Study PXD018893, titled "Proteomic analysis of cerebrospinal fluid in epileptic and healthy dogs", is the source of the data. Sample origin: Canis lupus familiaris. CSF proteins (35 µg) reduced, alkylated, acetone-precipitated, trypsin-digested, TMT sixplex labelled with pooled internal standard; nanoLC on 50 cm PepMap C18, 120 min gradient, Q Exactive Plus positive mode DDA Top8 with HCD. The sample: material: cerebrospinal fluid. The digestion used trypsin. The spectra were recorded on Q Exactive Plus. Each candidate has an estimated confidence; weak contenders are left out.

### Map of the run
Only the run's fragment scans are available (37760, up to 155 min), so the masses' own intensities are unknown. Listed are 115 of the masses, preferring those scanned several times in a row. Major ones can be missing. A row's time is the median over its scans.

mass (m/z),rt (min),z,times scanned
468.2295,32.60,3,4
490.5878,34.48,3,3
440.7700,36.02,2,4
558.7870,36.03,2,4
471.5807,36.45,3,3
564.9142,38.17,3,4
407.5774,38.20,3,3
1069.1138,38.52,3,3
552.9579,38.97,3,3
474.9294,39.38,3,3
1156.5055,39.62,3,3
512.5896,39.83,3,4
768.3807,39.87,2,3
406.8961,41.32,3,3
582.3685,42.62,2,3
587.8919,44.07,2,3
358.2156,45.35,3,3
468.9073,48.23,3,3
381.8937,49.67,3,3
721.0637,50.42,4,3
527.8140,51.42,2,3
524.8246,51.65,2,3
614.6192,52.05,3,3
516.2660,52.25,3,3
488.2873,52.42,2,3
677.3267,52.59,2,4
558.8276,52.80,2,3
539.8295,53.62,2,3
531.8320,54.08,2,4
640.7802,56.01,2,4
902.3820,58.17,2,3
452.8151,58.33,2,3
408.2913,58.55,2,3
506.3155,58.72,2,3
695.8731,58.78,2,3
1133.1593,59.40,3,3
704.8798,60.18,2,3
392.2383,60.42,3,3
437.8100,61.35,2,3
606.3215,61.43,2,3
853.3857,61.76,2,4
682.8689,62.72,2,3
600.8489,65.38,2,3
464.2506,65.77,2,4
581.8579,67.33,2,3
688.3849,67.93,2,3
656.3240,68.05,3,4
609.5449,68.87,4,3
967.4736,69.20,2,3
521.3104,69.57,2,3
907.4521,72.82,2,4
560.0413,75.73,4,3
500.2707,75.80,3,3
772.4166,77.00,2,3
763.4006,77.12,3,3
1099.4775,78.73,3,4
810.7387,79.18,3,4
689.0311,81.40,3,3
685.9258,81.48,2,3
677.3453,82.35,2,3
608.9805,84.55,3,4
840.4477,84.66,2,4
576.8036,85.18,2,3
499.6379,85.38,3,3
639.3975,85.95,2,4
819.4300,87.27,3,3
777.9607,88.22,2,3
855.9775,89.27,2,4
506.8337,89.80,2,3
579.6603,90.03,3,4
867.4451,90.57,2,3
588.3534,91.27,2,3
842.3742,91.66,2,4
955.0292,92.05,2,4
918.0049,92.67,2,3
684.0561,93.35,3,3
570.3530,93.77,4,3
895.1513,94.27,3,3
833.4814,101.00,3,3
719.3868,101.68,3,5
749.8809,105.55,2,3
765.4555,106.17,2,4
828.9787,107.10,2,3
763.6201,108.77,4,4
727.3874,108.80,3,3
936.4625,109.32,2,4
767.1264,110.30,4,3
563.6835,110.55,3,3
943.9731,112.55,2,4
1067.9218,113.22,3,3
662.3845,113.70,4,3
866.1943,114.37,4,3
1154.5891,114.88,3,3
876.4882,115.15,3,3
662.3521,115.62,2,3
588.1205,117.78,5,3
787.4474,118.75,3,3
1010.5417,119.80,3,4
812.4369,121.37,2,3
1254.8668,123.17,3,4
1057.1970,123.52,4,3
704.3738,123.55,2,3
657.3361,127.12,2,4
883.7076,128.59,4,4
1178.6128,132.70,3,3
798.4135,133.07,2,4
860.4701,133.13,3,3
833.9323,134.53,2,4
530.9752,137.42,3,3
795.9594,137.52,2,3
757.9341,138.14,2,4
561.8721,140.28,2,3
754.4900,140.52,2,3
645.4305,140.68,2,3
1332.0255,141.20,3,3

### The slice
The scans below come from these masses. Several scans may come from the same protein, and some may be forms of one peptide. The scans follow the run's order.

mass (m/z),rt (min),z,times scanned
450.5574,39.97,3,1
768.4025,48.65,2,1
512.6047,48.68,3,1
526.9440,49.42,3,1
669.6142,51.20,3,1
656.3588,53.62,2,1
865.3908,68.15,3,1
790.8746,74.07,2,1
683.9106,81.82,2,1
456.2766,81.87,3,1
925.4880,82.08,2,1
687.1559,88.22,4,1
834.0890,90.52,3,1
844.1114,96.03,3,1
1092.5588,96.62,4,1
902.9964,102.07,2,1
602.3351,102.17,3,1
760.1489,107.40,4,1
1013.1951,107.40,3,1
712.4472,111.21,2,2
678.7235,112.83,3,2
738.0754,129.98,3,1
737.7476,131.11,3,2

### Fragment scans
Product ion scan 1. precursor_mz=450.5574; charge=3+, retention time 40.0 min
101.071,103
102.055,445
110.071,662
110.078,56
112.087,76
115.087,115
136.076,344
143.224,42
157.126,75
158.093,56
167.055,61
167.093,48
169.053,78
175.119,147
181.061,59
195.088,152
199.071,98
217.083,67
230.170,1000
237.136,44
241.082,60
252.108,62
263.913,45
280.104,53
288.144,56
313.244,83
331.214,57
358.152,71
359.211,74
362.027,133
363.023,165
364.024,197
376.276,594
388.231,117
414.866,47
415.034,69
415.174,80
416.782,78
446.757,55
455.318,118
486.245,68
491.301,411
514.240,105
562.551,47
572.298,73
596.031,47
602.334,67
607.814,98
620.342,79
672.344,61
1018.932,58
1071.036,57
Ion assignments: y1 = 376.276 | y2 = 491.301 | y3 = 620.342 | b3 = 358.152 | b4 = 415.174 | b5 = 514.240 | y3-H2O = 602.334 | a5 = 486.245 | GHG internal = 252.108 | immonium E = 102.055 | immonium H = 110.071 | immonium Y = 136.076 | whole tag = 230.170
Rank 1: YGHGVSEEDK[+229.1629]
Probability correct: 0.99

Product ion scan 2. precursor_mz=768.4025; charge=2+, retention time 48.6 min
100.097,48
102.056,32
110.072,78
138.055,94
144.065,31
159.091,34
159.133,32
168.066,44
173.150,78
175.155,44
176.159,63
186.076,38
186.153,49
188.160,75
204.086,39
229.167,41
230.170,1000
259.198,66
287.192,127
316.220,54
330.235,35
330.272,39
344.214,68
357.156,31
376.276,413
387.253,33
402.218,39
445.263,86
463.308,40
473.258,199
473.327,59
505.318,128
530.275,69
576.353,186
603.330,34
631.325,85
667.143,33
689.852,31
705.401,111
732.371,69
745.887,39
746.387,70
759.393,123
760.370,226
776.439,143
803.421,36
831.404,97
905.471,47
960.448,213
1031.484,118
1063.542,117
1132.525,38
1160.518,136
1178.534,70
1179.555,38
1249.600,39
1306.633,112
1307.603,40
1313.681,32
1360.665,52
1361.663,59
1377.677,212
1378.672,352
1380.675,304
Ion assignments: y1 = 376.276 | y2 = 505.318 | y3 = 576.353 | y4 = 705.401 | y5 = 776.439 | y6 = 905.471 | y8 = 1063.542 | y10 = 1249.600 | b1 = 287.192 | b2 = 344.214 | b3 = 473.258 | b4 = 530.275 | b5 = 631.325 | b6 = 760.370 | b7 = 831.404 | b8 = 960.448 | b9 = 1031.484 | b10 = 1160.518 | a1 = 259.198 | a2 = 316.220 | a3 = 445.263 | a5 = 603.330 | a6 = 732.371 | a10 = 1132.525 | parent-H2O²⁺ = 759.393 | immonium E = 102.056 | whole tag = 230.170
Rank 1: [+229.1629]-GGEGTEAEAEK[+229.1629]
Probability correct: 0.99

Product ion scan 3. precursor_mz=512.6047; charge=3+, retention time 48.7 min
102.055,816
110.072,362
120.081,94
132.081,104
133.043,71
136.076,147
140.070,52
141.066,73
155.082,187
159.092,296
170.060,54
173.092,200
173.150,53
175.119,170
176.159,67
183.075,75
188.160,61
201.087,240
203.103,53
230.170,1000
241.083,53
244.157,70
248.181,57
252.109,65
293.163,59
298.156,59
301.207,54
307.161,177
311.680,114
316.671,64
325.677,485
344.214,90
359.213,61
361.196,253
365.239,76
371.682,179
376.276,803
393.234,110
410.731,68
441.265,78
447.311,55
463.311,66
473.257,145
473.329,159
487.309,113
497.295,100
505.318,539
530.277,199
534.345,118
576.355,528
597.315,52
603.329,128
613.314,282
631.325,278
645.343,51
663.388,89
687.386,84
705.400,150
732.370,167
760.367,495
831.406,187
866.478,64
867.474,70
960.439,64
Same neutral mass as scan 2, in a different charge state and at about the same time. The peaks in common include scan 2's b5, b6, b7, b8, y1, y2, y3 and y4.
Ion assignments: y1 = 376.276 | y2 = 505.318 | y3 = 576.355 | y4 = 705.400 | b2 = 344.214 | b3 = 473.257 | b4 = 530.277 | b5 = 631.325 | b6 = 760.367 | b7 = 831.406 | b8 = 960.439 | y2-H2O = 487.309 | y2-H2O²⁺ = 244.157 | y4-H2O = 687.386 | b5-H2O = 613.314 | a5 = 603.329 | a6 = 732.370 | immonium E = 102.055 | whole tag = 230.170
Rank 1: [+229.1629]-GGEGTEAEAEK[+229.1629]
Probability correct: 0.99

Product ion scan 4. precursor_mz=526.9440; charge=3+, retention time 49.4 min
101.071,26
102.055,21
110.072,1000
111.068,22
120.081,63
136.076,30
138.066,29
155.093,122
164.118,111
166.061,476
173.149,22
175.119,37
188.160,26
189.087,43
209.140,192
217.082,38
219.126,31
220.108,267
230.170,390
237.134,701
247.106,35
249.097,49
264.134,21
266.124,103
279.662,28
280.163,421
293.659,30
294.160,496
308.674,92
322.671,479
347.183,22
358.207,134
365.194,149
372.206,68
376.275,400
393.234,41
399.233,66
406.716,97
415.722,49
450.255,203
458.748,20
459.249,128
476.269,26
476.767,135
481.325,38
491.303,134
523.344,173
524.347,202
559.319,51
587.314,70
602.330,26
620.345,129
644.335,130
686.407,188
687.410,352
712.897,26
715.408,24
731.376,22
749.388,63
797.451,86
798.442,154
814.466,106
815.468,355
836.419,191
Against scan 1, this peptide measures about 229.16 Da heavier. Shared peaks include scan 1's y1, y2 and y3. Shifted by that mass: scan 1's b3 to 587.314, b4 to 644.335.
Ion assignments: y1 = 376.275 | y2 = 491.303 | y3 = 620.345 | y4 = 749.388 | y5 = 836.419 | b1 = 393.234 | b2 = 450.255 | b3 = 587.314 | b3²⁺ = 294.160 | b4 = 644.335 | b4²⁺ = 322.671 | b5²⁺ = 372.206 | b6²⁺ = 415.722 | y3-H2O = 602.330 | y4-H2O = 731.376 | b6-H2O²⁺ = 406.716 | a3 = 559.319 | SE-CO internal = 189.087 | SE internal = 217.082 | immonium E = 102.055 | immonium H = 110.072 | immonium Y = 136.076 | whole tag = 230.170
Rank 1: [+229.1629]-YGHGVSEEDK[+229.1629]
Probability correct: 0.99

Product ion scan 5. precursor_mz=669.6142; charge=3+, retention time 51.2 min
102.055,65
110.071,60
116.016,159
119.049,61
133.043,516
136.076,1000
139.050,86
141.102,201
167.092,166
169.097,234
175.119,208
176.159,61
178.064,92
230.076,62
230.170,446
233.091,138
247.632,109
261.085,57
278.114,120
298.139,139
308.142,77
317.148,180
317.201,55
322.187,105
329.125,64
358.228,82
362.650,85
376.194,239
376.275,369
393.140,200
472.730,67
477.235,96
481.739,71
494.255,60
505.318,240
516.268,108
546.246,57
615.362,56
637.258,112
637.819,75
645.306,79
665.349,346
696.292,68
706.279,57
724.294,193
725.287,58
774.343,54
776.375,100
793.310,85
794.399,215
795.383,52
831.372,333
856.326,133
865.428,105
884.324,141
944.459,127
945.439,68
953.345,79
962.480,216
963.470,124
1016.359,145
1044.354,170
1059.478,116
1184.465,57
Ion assignments: y1 = 376.275 | y2 = 505.318 | y3 = 665.349 | y4 = 794.399 | y5 = 865.428 | y6 = 962.480 | y6²⁺ = 481.739 | b1 = 317.201 | b2 = 477.235 | b3 = 637.258 | b4 = 724.294 | b5 = 884.324 | b6 = 1044.354 | y4-H2O = 776.375 | y6-H2O = 944.459 | b4-H2O = 706.279 | a5 = 856.326 | a6 = 1016.359 | PAE internal = 298.139 | C[+57.0215]PA internal = 329.125 | immonium E = 102.055 | immonium C(cam) = 133.043 | whole tag = 230.170
Rank 1: [+229.1629]-SC[+57.0215]C[+57.0215]SC[+57.0215]C[+57.0215]PAEC[+57.0215]EK[+229.1629] via the M+1 peak
Probability correct: 0.99

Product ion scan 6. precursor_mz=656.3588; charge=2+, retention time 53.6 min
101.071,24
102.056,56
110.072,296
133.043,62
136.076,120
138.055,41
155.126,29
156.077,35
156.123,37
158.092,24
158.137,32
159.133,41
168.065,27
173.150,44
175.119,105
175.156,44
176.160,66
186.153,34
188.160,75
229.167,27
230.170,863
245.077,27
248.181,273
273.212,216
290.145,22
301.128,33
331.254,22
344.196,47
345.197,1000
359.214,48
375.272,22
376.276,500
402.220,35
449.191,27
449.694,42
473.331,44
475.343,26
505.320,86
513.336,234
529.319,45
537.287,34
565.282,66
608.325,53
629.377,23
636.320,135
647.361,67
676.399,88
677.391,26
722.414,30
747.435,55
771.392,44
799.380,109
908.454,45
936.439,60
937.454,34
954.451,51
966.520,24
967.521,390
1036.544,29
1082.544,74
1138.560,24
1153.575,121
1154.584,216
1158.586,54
Ion assignments: y1 = 376.276 | y2 = 513.336 | y3 = 676.399 | y4 = 747.435 | y6 = 967.521 | b1 = 345.197 | b2 = 402.220 | b3 = 565.282 | b4 = 636.320 | b5 = 799.380 | b6 = 936.439 | a3 = 537.287 | a4 = 608.325 | a5 = 771.392 | YH internal = 301.128 | immonium H = 110.072 | immonium Y = 136.076 | whole tag = 230.170
Rank 1: [+229.1629]-N[+0.9840]GYAYHK[+229.1629]
Probability correct: 0.99

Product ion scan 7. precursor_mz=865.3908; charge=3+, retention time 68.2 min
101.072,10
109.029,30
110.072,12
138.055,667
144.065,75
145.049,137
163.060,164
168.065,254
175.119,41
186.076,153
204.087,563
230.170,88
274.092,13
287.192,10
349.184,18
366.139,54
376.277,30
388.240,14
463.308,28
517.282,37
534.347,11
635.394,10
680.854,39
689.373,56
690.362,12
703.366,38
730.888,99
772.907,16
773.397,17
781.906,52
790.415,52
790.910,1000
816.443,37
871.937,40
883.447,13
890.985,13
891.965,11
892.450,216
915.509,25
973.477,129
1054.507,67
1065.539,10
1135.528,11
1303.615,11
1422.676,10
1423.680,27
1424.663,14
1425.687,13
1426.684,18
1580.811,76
Ion assignments: y1 = 175.119 | y3 = 349.184 | b1 = 287.192 | b2 = 388.240 | b3 = 517.282 | b4 = 703.366 | b5 = 816.443 | b6 = 915.509 | y8-NH3 = 973.477 | oxonium HexNAc fragment = 138.055 | oxonium HexNAc fragment = 144.065 | oxonium HexNAc-2H2O = 168.065 | oxonium HexNAc-H2O = 186.076 | oxonium HexNAc = 204.087 | oxonium HexHexNAc = 366.139 | Y0²⁺ = 689.373 | Y1²⁺ = 790.910 | Y2²⁺ = 892.450 | Y4²⁺ = 1054.507 | Y5²⁺ = 1135.528 | Y1 = 1580.811 | whole tag = 230.170
Rank 1: [+229.1629]-GTEWLVN[+1216.4229]SSR
Probability correct: 0.90

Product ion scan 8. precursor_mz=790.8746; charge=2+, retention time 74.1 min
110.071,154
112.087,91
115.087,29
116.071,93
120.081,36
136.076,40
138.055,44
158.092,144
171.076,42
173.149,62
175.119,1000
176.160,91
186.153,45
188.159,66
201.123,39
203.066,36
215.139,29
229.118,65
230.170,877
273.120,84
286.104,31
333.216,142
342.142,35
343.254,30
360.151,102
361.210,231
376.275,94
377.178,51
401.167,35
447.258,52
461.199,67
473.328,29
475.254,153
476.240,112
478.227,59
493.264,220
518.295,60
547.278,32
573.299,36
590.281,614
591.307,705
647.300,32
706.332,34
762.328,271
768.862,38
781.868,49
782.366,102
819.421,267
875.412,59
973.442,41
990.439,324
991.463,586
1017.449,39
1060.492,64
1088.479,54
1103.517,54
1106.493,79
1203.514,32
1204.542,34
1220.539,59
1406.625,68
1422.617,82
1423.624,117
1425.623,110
Ion assignments: y1 = 175.119 | y3 = 377.178 | y4 = 478.227 | y5 = 591.307 | y6 = 706.332 | y7 = 819.421 | y9 = 991.463 | y10 = 1106.493 | y11 = 1220.539 | b1 = 361.210 | b2 = 475.254 | b3 = 590.281 | b4 = 647.300 | b5 = 762.328 | b6 = 875.412 | b7 = 990.439 | b8 = 1103.517 | b11 = 1406.625 | y1-NH3 = 158.092 | y2-NH3 = 273.120 | y3-NH3 = 360.151 | y4-NH3 = 461.199 | y5-H2O = 573.299 | y10-H2O = 1088.479 | y11-NH3 = 1203.514 | a1 = 333.216 | a2 = 447.258 | parent-H2O²⁺ = 781.868 | parent-NH3²⁺ = 782.366 | DI-CO internal = 201.123 | SD internal = 203.066 | LT internal = 215.139 | DI internal = 229.118 | N[+0.9840]GDI internal = 401.167 | immonium R-NH3 = 112.087 | whole tag = 230.170
Rank 1: [+229.1629]-MNN[+0.9840]GDIDLTSDR
Probability correct: 0.99

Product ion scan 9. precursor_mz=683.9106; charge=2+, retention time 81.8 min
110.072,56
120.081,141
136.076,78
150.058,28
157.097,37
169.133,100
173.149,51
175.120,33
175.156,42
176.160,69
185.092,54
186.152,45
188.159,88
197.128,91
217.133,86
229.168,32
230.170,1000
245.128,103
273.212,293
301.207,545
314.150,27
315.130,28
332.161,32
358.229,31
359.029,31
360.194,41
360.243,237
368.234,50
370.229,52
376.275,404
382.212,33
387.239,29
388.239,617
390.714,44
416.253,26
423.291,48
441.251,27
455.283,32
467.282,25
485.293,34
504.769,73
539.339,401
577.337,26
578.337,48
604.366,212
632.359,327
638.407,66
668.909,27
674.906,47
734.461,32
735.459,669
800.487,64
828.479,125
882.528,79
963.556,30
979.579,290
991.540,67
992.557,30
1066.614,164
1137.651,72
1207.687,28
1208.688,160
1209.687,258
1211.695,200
Ion assignments: y1 = 376.275 | y2 = 539.339 | y3 = 638.407 | y4 = 735.459 | y4²⁺ = 368.234 | y5 = 882.528 | y6 = 979.579 | y7 = 1066.614 | b1 = 301.207 | b2 = 388.239 | b3 = 485.293 | b4 = 632.359 | b6 = 828.479 | b7 = 991.540 | b2-H2O = 370.229 | b3-H2O = 467.282 | a1 = 273.212 | a2 = 360.243 | a4 = 604.366 | a6 = 800.487 | parent-H2O²⁺ = 674.906 | SP-CO internal = 157.097 | PV-CO internal = 169.133 | SP internal = 185.092 | PV internal = 197.128 | PF-CO internal = 217.133 | PF internal = 245.128 | SPF-H2O internal = 314.150 | SPF internal = 332.161 | PVY internal = 360.194 | PFPV internal = 441.251 | immonium F = 120.081 | immonium Y = 136.076 | whole tag = 230.170
Rank 1: [+229.1629]-ASPFPVYK[+229.1629]
Probability correct: 0.99

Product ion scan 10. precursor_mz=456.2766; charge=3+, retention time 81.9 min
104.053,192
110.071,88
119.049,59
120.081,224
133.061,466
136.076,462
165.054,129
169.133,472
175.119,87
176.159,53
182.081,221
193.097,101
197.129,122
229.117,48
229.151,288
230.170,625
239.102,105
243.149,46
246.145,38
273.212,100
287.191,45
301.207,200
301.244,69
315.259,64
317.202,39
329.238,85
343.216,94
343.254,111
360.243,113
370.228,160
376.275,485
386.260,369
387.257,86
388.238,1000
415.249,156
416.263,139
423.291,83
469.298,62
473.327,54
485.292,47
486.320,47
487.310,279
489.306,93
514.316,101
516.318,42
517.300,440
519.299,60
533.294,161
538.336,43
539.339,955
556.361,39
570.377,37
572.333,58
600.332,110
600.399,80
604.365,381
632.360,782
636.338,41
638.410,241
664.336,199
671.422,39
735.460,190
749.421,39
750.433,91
The same neutral mass as scan 9, in a different charge state and at about the same time. The peaks in common include scan 9's b1, b2, b3, b4, y1, y2, y3 and y4.
Ion assignments: y1 = 376.275 | y2 = 539.339 | y3 = 638.410 | y4 = 735.460 | b1 = 301.207 | b2 = 388.238 | b3 = 485.292 | b4 = 632.360 | b2-H2O = 370.228 | a1 = 273.212 | a2 = 360.243 | a4 = 604.365 | PV-CO internal = 169.133 | PV internal = 197.129 | immonium F = 120.081 | immonium Y = 136.076 | whole tag = 230.170
Rank 1: [+229.1629]-ASPFPVYK[+229.1629]
Probability correct: 0.99

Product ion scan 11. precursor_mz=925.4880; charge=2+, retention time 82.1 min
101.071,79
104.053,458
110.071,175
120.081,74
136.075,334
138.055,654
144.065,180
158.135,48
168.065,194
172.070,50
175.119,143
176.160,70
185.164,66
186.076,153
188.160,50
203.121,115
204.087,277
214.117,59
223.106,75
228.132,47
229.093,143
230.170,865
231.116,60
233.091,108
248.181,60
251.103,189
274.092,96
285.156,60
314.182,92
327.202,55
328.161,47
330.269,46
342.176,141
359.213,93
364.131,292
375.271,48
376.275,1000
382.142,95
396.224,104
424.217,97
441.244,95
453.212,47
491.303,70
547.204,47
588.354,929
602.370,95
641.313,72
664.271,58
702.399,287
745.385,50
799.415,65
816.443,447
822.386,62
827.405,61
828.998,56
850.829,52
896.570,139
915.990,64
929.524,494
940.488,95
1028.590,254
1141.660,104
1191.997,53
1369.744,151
Ion assignments: y1 = 376.275 | y2 = 491.303 | y3 = 588.354 | y4 = 702.399 | y5 = 816.443 | y6 = 929.524 | y7 = 1028.590 | y11 = 1369.744 | b2 = 251.103 | b3 = 382.142 | b8 = 822.386 | y5-NH3 = 799.415 | b2-H2O = 233.091 | b3-H2O = 364.131 | a2 = 223.106 | GN internal = 172.070 | MV-CO internal = 203.121 | VGG internal = 214.117 | NL internal = 228.132 | NN internal = 229.093 | MV internal = 231.116 | GNL internal = 285.156 | NLV internal = 327.202 | VGGN internal = 328.161 | INN internal = 342.176 | VINN internal = 441.244 | immonium M = 104.053 | immonium Y = 136.075 | whole tag = 230.170
Rank 1: YSMVGGNLVINNPDK[+229.1629]
Probability correct: 0.99

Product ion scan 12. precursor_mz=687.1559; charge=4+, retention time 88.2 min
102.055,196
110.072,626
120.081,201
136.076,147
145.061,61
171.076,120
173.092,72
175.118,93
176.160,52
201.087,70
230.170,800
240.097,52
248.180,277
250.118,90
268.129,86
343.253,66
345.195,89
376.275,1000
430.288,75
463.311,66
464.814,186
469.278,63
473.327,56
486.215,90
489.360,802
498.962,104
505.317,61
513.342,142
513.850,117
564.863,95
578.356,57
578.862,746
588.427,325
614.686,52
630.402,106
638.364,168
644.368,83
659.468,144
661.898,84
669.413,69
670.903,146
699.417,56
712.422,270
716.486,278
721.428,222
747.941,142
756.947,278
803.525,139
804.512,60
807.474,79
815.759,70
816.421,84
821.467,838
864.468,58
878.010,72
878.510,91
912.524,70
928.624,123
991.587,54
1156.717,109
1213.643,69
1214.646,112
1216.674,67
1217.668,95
Ion assignments: y1 = 376.275 | y2 = 489.360 | y3 = 588.427 | y4 = 659.468 | y5 = 716.486 | y6 = 803.525 | b4 = 928.624 | b4²⁺ = 464.814 | b5²⁺ = 513.342 | b6 = 1156.717 | b6²⁺ = 578.862 | b8²⁺ = 670.903 | b9²⁺ = 721.428 | b10²⁺ = 756.947 | b11²⁺ = 821.467 | b12²⁺ = 878.010 | y11-NH3²⁺ = 644.368 | b8-H2O²⁺ = 661.898 | b9-H2O²⁺ = 712.422 | b10-H2O²⁺ = 747.941 | b13-H2O²⁺ = 912.524 | SG internal = 145.061 | TA internal = 173.092 | AE internal = 201.087 | PSTAE internal = 486.215 | immonium E = 102.055 | whole tag = 230.170 | b12²⁺ 13C = 878.510
Rank 1: [+229.1629]-K[+229.1629]VLEPMPSTAEISTSGAVLK[+229.1629]
Probability correct: 0.99

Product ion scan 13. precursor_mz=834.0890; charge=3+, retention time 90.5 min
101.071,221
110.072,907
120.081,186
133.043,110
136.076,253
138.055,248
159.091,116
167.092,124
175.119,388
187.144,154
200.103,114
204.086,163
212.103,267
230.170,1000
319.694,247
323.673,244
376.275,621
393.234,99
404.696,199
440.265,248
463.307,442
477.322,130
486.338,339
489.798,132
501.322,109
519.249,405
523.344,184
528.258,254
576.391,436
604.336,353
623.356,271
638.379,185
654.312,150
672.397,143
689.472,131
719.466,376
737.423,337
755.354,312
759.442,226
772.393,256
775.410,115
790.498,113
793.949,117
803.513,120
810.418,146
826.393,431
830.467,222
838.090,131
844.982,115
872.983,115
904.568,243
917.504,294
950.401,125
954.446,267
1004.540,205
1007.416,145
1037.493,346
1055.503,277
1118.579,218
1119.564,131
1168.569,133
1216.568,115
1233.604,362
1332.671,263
Ion assignments: y1 = 175.119 | y4 = 486.338 | y6 = 672.397 | y7 = 759.442 | y8 = 830.467 | y9 = 917.504 | y10 = 1004.540 | y11 = 1118.579 | y12 = 1233.604 | y13 = 1332.671 | b1 = 393.234 | b3 = 654.312 | b4 = 755.354 | b5 = 826.393 | b6 = 954.446 | b7 = 1055.503 | b8 = 1168.569 | y12-NH3 = 1216.568 | b7-H2O = 1037.493 | immonium Q = 101.071 | immonium C(cam) = 133.043 | immonium Y = 136.076 | whole tag = 230.170
Rank 1: [+229.1629]-YTC[+57.0215]TAQTIVDNSSASADLVVR
Probability correct: 0.99
Likely co-fragmented peptide: [+229.1629]-ATVHIQVNDVNEYAPVFK[+229.1629] (3+, m/z 834.80): y1 = 376.275 | b3 = 501.322 | y2 = 523.344 | b4 = 638.379 | y4 = 719.466 | y5 = 790.498

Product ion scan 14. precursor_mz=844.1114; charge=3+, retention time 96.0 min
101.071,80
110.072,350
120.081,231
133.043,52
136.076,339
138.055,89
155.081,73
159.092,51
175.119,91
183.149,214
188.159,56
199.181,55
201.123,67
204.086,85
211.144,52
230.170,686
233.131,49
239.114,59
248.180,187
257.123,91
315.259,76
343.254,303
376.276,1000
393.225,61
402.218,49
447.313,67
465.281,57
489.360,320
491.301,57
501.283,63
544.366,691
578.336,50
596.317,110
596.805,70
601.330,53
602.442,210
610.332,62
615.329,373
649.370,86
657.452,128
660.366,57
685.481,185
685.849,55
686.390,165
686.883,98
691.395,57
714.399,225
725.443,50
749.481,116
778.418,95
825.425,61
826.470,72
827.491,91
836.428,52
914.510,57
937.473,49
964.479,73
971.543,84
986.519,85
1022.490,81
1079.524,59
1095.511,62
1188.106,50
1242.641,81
Ion assignments: y1 = 376.276 | y2 = 491.301 | y3 = 578.336 | y4 = 649.370 | y5 = 778.418 | b4 = 691.395 | b7 = 964.479 | b8 = 1079.524 | immonium Q = 101.071 | immonium F = 120.081 | immonium Y = 136.076 | whole tag = 230.170
Rank 1: [+229.1629]-FVSQTN[+0.9840]GN[+0.9840]LYIANVEASDK[+229.1629]
Probability correct: 0.55
Runners-up: [+229.1629]-FVSQTN[+0.9840]GNLYIANVEASDK[+229.1629] via the M+1 peak (confidence 0.15); another sequence or form (confidence 0.30)

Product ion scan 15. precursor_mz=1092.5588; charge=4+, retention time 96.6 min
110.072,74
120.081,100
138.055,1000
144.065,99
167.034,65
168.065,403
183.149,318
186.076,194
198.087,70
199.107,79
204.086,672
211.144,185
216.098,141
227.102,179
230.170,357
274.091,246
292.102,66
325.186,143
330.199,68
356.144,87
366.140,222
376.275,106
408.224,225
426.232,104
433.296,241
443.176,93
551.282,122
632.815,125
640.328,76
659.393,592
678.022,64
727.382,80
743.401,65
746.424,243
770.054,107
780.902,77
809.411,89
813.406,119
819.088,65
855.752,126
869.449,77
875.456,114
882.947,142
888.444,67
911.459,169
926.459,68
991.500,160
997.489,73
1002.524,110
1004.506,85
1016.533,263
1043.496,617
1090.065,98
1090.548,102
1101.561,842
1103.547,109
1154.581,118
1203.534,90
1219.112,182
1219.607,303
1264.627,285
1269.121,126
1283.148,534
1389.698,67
Ion assignments: y1 = 376.275 | y2 = 433.296 | y4 = 659.393 | y4²⁺ = 330.199 | y5 = 746.424 | y6 = 875.456 | y7 = 1004.506 | y8 = 1101.561 | y8²⁺ = 551.282 | y9 = 1264.627 | y9²⁺ = 632.815 | b5 = 743.401 | b9 = 1203.534 | b10²⁺ = 780.902 | b11²⁺ = 809.411 | b12²⁺ = 882.947 | b13²⁺ = 911.459 | b14³⁺ = 640.328 | b15²⁺ = 1016.533 | b15³⁺ = 678.022 | b16²⁺ = 1090.065 | b17²⁺ = 1154.581 | b17³⁺ = 770.054 | b18²⁺ = 1219.112 | b19²⁺ = 1283.148 | b19³⁺ = 855.752 | b23³⁺ = 997.489 | PI-CO internal = 183.149 | NT-H2O internal = 198.087 | PE-CO internal = 199.107 | PI internal = 211.144 | NT internal = 216.098 | PE internal = 227.102 | PIN internal = 325.186 | PEE internal = 356.144 | PINT internal = 426.232 | PEES internal = 443.176 | immonium H = 110.072 | immonium F = 120.081 | whole tag = 230.170 | b18²⁺ 13C = 1219.607
Rank 1: [+229.1629]-YGHGVSEEDK[+229.1629]GFGPIFEEQPINTIYPEESPEGK[+229.1629]
Probability correct: 0.99

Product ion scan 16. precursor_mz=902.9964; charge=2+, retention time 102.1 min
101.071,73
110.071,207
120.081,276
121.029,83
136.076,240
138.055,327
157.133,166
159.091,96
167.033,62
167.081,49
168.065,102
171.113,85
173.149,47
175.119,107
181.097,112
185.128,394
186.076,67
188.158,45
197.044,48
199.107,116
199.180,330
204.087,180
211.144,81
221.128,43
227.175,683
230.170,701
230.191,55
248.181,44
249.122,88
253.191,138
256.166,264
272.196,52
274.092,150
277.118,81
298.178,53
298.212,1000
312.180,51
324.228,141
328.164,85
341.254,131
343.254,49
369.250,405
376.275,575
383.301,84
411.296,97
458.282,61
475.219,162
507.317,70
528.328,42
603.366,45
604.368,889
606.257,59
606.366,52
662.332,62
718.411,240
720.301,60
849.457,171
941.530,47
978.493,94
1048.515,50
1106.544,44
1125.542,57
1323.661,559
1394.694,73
Ion assignments: y1 = 376.275 | y2 = 507.317 | y3 = 604.368 | y4 = 718.411 | y5 = 849.457 | y6 = 978.493 | y9 = 1323.661 | y9²⁺ = 662.332 | y10 = 1394.694 | b2 = 227.175 | b3 = 298.212 | b4 = 411.296 | a2 = 199.180 | a4 = 383.301 | LA-CO internal = 157.133 | PT-CO internal = 171.113 | PT-H2O internal = 181.097 | LA internal = 185.128 | PT internal = 199.107 | TF-CO internal = 221.128 | TF internal = 249.122 | ALA internal = 256.166 | FE internal = 277.118 | LALA internal = 369.250 | PTFE internal = 475.219 | PTFEM internal = 606.257 | PTFEMN internal = 720.301 | immonium F = 120.081 | whole tag = 230.170
Rank 1: ILALAPTFEMNPMK[+229.1629]
Probability correct: 0.99

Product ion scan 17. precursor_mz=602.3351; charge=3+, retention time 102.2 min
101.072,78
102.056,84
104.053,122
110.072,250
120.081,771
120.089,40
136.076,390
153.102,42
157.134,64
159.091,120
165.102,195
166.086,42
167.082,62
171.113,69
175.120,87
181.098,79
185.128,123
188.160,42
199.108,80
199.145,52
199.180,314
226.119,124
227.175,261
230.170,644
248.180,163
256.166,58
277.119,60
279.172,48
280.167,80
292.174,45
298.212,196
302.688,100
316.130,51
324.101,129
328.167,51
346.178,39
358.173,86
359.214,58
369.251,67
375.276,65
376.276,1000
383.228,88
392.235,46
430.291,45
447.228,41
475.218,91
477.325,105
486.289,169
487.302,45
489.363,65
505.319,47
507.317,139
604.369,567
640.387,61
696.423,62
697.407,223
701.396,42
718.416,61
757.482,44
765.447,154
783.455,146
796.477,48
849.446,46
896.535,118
Same neutral mass as scan 16, in a different charge state and at about the same time. The peaks in common include that scan's b2, b3, y1, y2, y3, y4 and y5.
Ion assignments: y1 = 376.276 | y2 = 507.317 | y3 = 604.369 | y3²⁺ = 302.688 | y4 = 718.416 | y5 = 849.446 | b2 = 227.175 | b3 = 298.212 | a2 = 199.180 | LA-CO internal = 157.134 | PT-CO internal = 171.113 | PT-H2O internal = 181.098 | LA internal = 185.128 | PT internal = 199.108 | ALA internal = 256.166 | FE internal = 277.119 | PTF-H2O internal = 328.167 | PTF internal = 346.178 | LALA internal = 369.251 | LAPT internal = 383.228 | PTFE internal = 475.218 | immonium E = 102.056 | immonium M = 104.053 | immonium F = 120.081 | whole tag = 230.170
Rank 1: ILALAPTFEMNPMK[+229.1629]
Probability correct: 0.99

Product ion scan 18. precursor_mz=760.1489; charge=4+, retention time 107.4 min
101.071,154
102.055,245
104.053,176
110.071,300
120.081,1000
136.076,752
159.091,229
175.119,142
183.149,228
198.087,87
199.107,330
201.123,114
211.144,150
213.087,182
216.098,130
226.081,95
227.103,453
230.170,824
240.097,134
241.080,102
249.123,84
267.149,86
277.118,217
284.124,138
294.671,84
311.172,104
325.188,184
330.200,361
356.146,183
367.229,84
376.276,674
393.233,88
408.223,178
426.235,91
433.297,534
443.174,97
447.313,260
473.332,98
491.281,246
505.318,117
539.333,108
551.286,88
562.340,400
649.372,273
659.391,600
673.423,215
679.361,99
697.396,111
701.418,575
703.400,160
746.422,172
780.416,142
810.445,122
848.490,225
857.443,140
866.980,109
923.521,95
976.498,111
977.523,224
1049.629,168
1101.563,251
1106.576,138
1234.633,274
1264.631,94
Ion assignments: y1 = 376.276 | y2 = 433.297 | y3 = 562.340 | y4 = 659.391 | y4²⁺ = 330.200 | y5 = 746.422 | y8 = 1101.563 | y8²⁺ = 551.286 | y9 = 1264.631 | b3 = 491.281 | b5 = 701.418 | b6 = 848.490 | b7 = 977.523 | b8 = 1106.576 | b9 = 1234.633 | a5 = 673.423 | PI-CO internal = 183.149 | NT-H2O internal = 198.087 | PE-CO internal = 199.107 | PI internal = 211.144 | NT internal = 216.098 | PE internal = 227.103 | FE-CO internal = 249.123 | FE internal = 277.118 | PEG internal = 284.124 | PIN internal = 325.188 | PEE internal = 356.146 | PINT internal = 426.235 | PEES internal = 443.174 | immonium Q = 101.071 | immonium E = 102.055 | immonium F = 120.081 | immonium Y = 136.076 | whole tag = 230.170
Rank 1: [+229.1629]-GFGPIFEEQPINTIYPEESPEGK[+229.1629] via the M+1 peak
Probability correct: 0.98

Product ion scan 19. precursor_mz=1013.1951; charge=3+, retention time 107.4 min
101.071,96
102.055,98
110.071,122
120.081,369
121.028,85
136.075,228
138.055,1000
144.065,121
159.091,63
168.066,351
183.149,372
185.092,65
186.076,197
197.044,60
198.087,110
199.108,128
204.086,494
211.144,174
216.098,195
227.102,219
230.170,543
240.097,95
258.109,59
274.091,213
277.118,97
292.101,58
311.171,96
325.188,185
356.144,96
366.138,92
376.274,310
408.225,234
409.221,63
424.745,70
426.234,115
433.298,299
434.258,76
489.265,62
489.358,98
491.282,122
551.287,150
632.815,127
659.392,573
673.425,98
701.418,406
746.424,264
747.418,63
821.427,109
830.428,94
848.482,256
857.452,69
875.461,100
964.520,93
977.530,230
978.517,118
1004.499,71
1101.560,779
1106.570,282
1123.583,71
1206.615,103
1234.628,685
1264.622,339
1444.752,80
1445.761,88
Ion assignments: y1 = 376.274 | y2 = 433.298 | y4 = 659.392 | y5 = 746.424 | y6 = 875.461 | y7 = 1004.499 | y8 = 1101.560 | y8²⁺ = 551.287 | y9 = 1264.622 | y9²⁺ = 632.815 | b2 = 434.258 | b3 = 491.282 | b5 = 701.418 | b6 = 848.482 | b7 = 977.530 | b8 = 1106.570 | b9 = 1234.628 | b11 = 1444.752 | y6-H2O = 857.452 | a5 = 673.425 | PI-CO internal = 183.149 | SP internal = 185.092 | NT-H2O internal = 198.087 | PE-CO internal = 199.108 | PI internal = 211.144 | NT internal = 216.098 | PE internal = 227.102 | EQ-H2O internal = 240.097 | EQ internal = 258.109 | FE internal = 277.118 | PIN internal = 325.188 | PEE internal = 356.144 | PINT internal = 426.234 | immonium Q = 101.071 | immonium E = 102.055 | immonium F = 120.081 | immonium Y = 136.075 | whole tag = 230.170 | b11 13C = 1445.761
Rank 1: [+229.1629]-GFGPIFEEQPINTIYPEESPEGK[+229.1629] via the M+1 peak
Probability correct: 0.99

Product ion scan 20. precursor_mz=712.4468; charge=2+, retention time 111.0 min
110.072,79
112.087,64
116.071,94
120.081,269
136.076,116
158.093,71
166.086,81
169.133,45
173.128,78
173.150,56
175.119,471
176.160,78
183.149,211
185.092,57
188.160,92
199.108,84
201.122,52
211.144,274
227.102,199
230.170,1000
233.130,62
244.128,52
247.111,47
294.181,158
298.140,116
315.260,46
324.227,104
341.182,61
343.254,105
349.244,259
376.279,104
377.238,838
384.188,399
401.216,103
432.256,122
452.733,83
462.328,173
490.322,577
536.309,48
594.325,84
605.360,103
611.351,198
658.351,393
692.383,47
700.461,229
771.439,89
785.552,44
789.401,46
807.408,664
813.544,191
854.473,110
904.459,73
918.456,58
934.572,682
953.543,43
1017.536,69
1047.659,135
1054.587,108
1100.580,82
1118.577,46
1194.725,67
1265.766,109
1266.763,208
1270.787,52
Ion assignments: y1 = 175.119 | y3 = 401.216 | y5 = 611.351 | y8 = 934.572 | y9 = 1047.659 | b1 = 377.238 | b2 = 490.322 | b4 = 700.461 | b5 = 813.544 | y1-NH3 = 158.093 | y3-NH3 = 384.188 | y5-NH3 = 594.325 | a1 = 349.244 | a2 = 462.328 | a5 = 785.552 | IP-CO internal = 183.149 | PE-CO internal = 199.108 | IP internal = 211.144 | PE internal = 227.102 | IPL internal = 324.227 | immonium R-NH3 = 112.087 | immonium F = 120.081 | whole tag = 230.170
Rank 1: [+229.1629]-FIPLIPLPER
Probability correct: 0.99
Likely co-fragmented peptide: [+229.1629]-LFDSDPITVM[+15.9949]IPEAVSR (3+, m/z 712.38): y4 = 432.256 | y6 = 658.351 | b4 = 692.383 | y7 = 771.439 | b5 = 807.408 | b6 = 904.459 | y9 = 1017.536

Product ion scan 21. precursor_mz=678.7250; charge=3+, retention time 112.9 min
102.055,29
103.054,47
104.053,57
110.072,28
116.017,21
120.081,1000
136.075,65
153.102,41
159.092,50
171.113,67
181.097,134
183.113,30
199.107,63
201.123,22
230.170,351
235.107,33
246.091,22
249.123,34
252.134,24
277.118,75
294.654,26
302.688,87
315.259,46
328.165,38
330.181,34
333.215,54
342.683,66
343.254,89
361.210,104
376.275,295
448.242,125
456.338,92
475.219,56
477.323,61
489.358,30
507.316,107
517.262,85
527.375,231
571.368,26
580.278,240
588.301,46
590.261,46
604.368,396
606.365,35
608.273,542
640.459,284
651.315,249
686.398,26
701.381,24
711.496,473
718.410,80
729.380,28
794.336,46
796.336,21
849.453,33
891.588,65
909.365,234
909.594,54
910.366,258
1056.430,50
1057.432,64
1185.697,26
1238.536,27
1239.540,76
Relative to scan 17, this peptide measures about 229.17 Da heavier. The peaks in common include scan 17's y1, y2, y3, y3²⁺, y4 and y5. Moved by the same mass: that scan's b2 to 456.338, b3 to 527.375.
Ion assignments: y1 = 376.275 | y2 = 507.316 | y3 = 604.368 | y3²⁺ = 302.688 | y4 = 718.410 | y5 = 849.453 | b1 = 343.254 | b2 = 456.338 | b3 = 527.375 | b4 = 640.459 | b5 = 711.496 | b7 = 909.594 | b9 = 1185.697 | y4-NH3 = 701.381 | b7-H2O = 891.588 | a1 = 315.259 | PT-CO internal = 171.113 | PT-H2O internal = 181.097 | PT internal = 199.107 | MN internal = 246.091 | TF internal = 249.123 | FE internal = 277.118 | PTFE internal = 475.219 | immonium E = 102.055 | immonium M = 104.053 | immonium F = 120.081 | whole tag = 230.170
Rank 1: [+229.1629]-ILALAPTFEMNPMK[+229.1629]
Probability correct: 0.99

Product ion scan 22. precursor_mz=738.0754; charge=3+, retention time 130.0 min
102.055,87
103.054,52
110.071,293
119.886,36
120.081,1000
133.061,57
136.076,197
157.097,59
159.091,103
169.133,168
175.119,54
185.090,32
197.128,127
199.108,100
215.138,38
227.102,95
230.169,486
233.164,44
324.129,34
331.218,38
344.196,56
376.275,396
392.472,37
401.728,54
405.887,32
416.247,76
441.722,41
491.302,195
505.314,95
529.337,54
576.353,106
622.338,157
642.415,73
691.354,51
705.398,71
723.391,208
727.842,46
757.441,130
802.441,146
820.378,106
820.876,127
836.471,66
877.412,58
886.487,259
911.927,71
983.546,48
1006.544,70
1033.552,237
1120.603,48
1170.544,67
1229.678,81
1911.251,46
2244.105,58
Ion assignments: y1 = 376.275 | y2 = 491.302 | y3 = 622.338 | y4 = 723.391 | y5 = 836.471 | y6 = 983.546 | b1 = 416.247 | b2 = 529.337 | b3 = 642.415 | b4 = 757.441 | b5 = 886.487 | b6 = 1033.552 | b8 = 1229.678 | PV-CO internal = 169.133 | PV internal = 197.128 | IT internal = 215.138 | FPV internal = 344.196 | immonium E = 102.055 | immonium F = 120.081 | immonium W = 159.091 | whole tag = 230.169
Rank 1: [+229.1629]-WLLN[+0.9840]EFPVFITMDK[+229.1629]
Probability correct: 0.99

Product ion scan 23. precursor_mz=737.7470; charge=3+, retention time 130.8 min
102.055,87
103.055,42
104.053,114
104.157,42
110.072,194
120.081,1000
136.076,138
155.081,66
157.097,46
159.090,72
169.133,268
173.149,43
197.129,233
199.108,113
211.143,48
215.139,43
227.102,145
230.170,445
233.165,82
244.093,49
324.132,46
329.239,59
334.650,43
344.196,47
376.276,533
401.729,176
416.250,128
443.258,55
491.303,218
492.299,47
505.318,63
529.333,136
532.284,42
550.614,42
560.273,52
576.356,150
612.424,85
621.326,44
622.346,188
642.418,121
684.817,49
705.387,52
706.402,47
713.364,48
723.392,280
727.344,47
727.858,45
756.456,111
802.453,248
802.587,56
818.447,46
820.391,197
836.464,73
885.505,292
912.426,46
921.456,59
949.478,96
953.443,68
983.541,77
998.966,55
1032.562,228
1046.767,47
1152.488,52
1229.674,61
Relative to scan 22, this peptide measures about 0.99 Da lighter. The peaks in common include scan 22's b2, b3, y1, y2, y3, y4, y5 and y6. Moved by the same mass: that scan's b4 to 756.456, b5 to 885.505, b6 to 1032.562.
Ion assignments: y1 = 376.276 | y2 = 491.303 | y3 = 622.346 | y4 = 723.392 | y5 = 836.464 | y6 = 983.541 | b1 = 416.250 | b2 = 529.333 | b3 = 642.418 | b4 = 756.456 | b5 = 885.505 | b6 = 1032.562 | y4-H2O = 705.387 | PV-CO internal = 169.133 | PV internal = 197.129 | IT internal = 215.139 | NE internal = 244.093 | FPV internal = 344.196 | immonium E = 102.055 | immonium M = 104.053 | immonium F = 120.081 | immonium W = 159.090 | whole tag = 230.170
Rank 1: [+229.1629]-WLLNEFPVFITMDK[+229.1629]
Probability correct: 0.99

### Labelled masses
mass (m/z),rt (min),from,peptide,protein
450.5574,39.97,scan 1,YGHGVSEEDK[+229.1629],CNTN1
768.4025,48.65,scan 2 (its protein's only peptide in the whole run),[+229.1629]-GGEGTEAEAEK[+229.1629],MT-III (rests on one peptide)
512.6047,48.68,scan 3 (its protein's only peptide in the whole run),[+229.1629]-GGEGTEAEAEK[+229.1629],MT-III (rests on one peptide)
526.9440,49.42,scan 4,[+229.1629]-YGHGVSEEDK[+229.1629],CNTN1
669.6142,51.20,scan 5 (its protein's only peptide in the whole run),[+229.1629]-SC[+57.0215]C[+57.0215]SC[+57.0215]C[+57.0215]PAEC[+57.0215]EK[+229.1629] via the M+1 peak,MT-III (rests on one peptide)
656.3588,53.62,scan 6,[+229.1629]-N[+0.9840]GYAYHK[+229.1629],CNTN1
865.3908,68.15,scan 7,[+229.1629]-GTEWLVN[+1216.4229]SSR,CNTN1
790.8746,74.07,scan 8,[+229.1629]-MNN[+0.9840]GDIDLTSDR,CNTN1
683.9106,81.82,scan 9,[+229.1629]-ASPFPVYK[+229.1629],CNTN1
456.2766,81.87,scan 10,[+229.1629]-ASPFPVYK[+229.1629],CNTN1
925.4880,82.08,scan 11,YSMVGGNLVINNPDK[+229.1629],CNTN1
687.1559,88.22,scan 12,[+229.1629]-K[+229.1629]VLEPMPSTAEISTSGAVLK[+229.1629],CNTN1
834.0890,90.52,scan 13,[+229.1629]-YTC[+57.0215]TAQTIVDNSSASADLVVR,CNTN1
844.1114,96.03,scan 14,[+229.1629]-FVSQTN[+0.9840]GN[+0.9840]LYIANVEASDK[+229.1629] (uncertain),"CNTN1, if the peptide is right"
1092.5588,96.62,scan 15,[+229.1629]-YGHGVSEEDK[+229.1629]GFGPIFEEQPINTIYPEESPEGK[+229.1629],CNTN1
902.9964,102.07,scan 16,ILALAPTFEMNPMK[+229.1629],CNTN1
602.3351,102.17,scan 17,ILALAPTFEMNPMK[+229.1629],CNTN1
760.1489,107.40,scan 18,[+229.1629]-GFGPIFEEQPINTIYPEESPEGK[+229.1629] via the M+1 peak,CNTN1
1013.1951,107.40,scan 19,[+229.1629]-GFGPIFEEQPINTIYPEESPEGK[+229.1629] via the M+1 peak,CNTN1
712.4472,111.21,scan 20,[+229.1629]-FIPLIPLPER,CNTN1
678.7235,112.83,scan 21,[+229.1629]-ILALAPTFEMNPMK[+229.1629],CNTN1
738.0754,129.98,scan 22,[+229.1629]-WLLN[+0.9840]EFPVFITMDK[+229.1629],CNTN1
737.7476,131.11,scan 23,[+229.1629]-WLLNEFPVFITMDK[+229.1629],CNTN1

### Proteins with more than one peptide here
- Scans 1, 4, 6, 7, 8, 9, 10, 11, 12, 13, 15, 16, 17, 18, 19, 20, 21, 22 and 23: 13 peptides of Contactin-1 (CNTN1, A0A8I3Q752). These scans cover residues 53-85, 94-101, 104-130, 197-210, 251-260, 302-321, 392-398, 433-446, 476-485 and 606-626 of its 1043 residues. Scan 14 may belong here too.
- Scans 2, 3 and 5: 2 peptides of Metallothionein (MT-III, A0A8C0M654). These scans cover residues 33-44 and 53-63 of its 68 residues.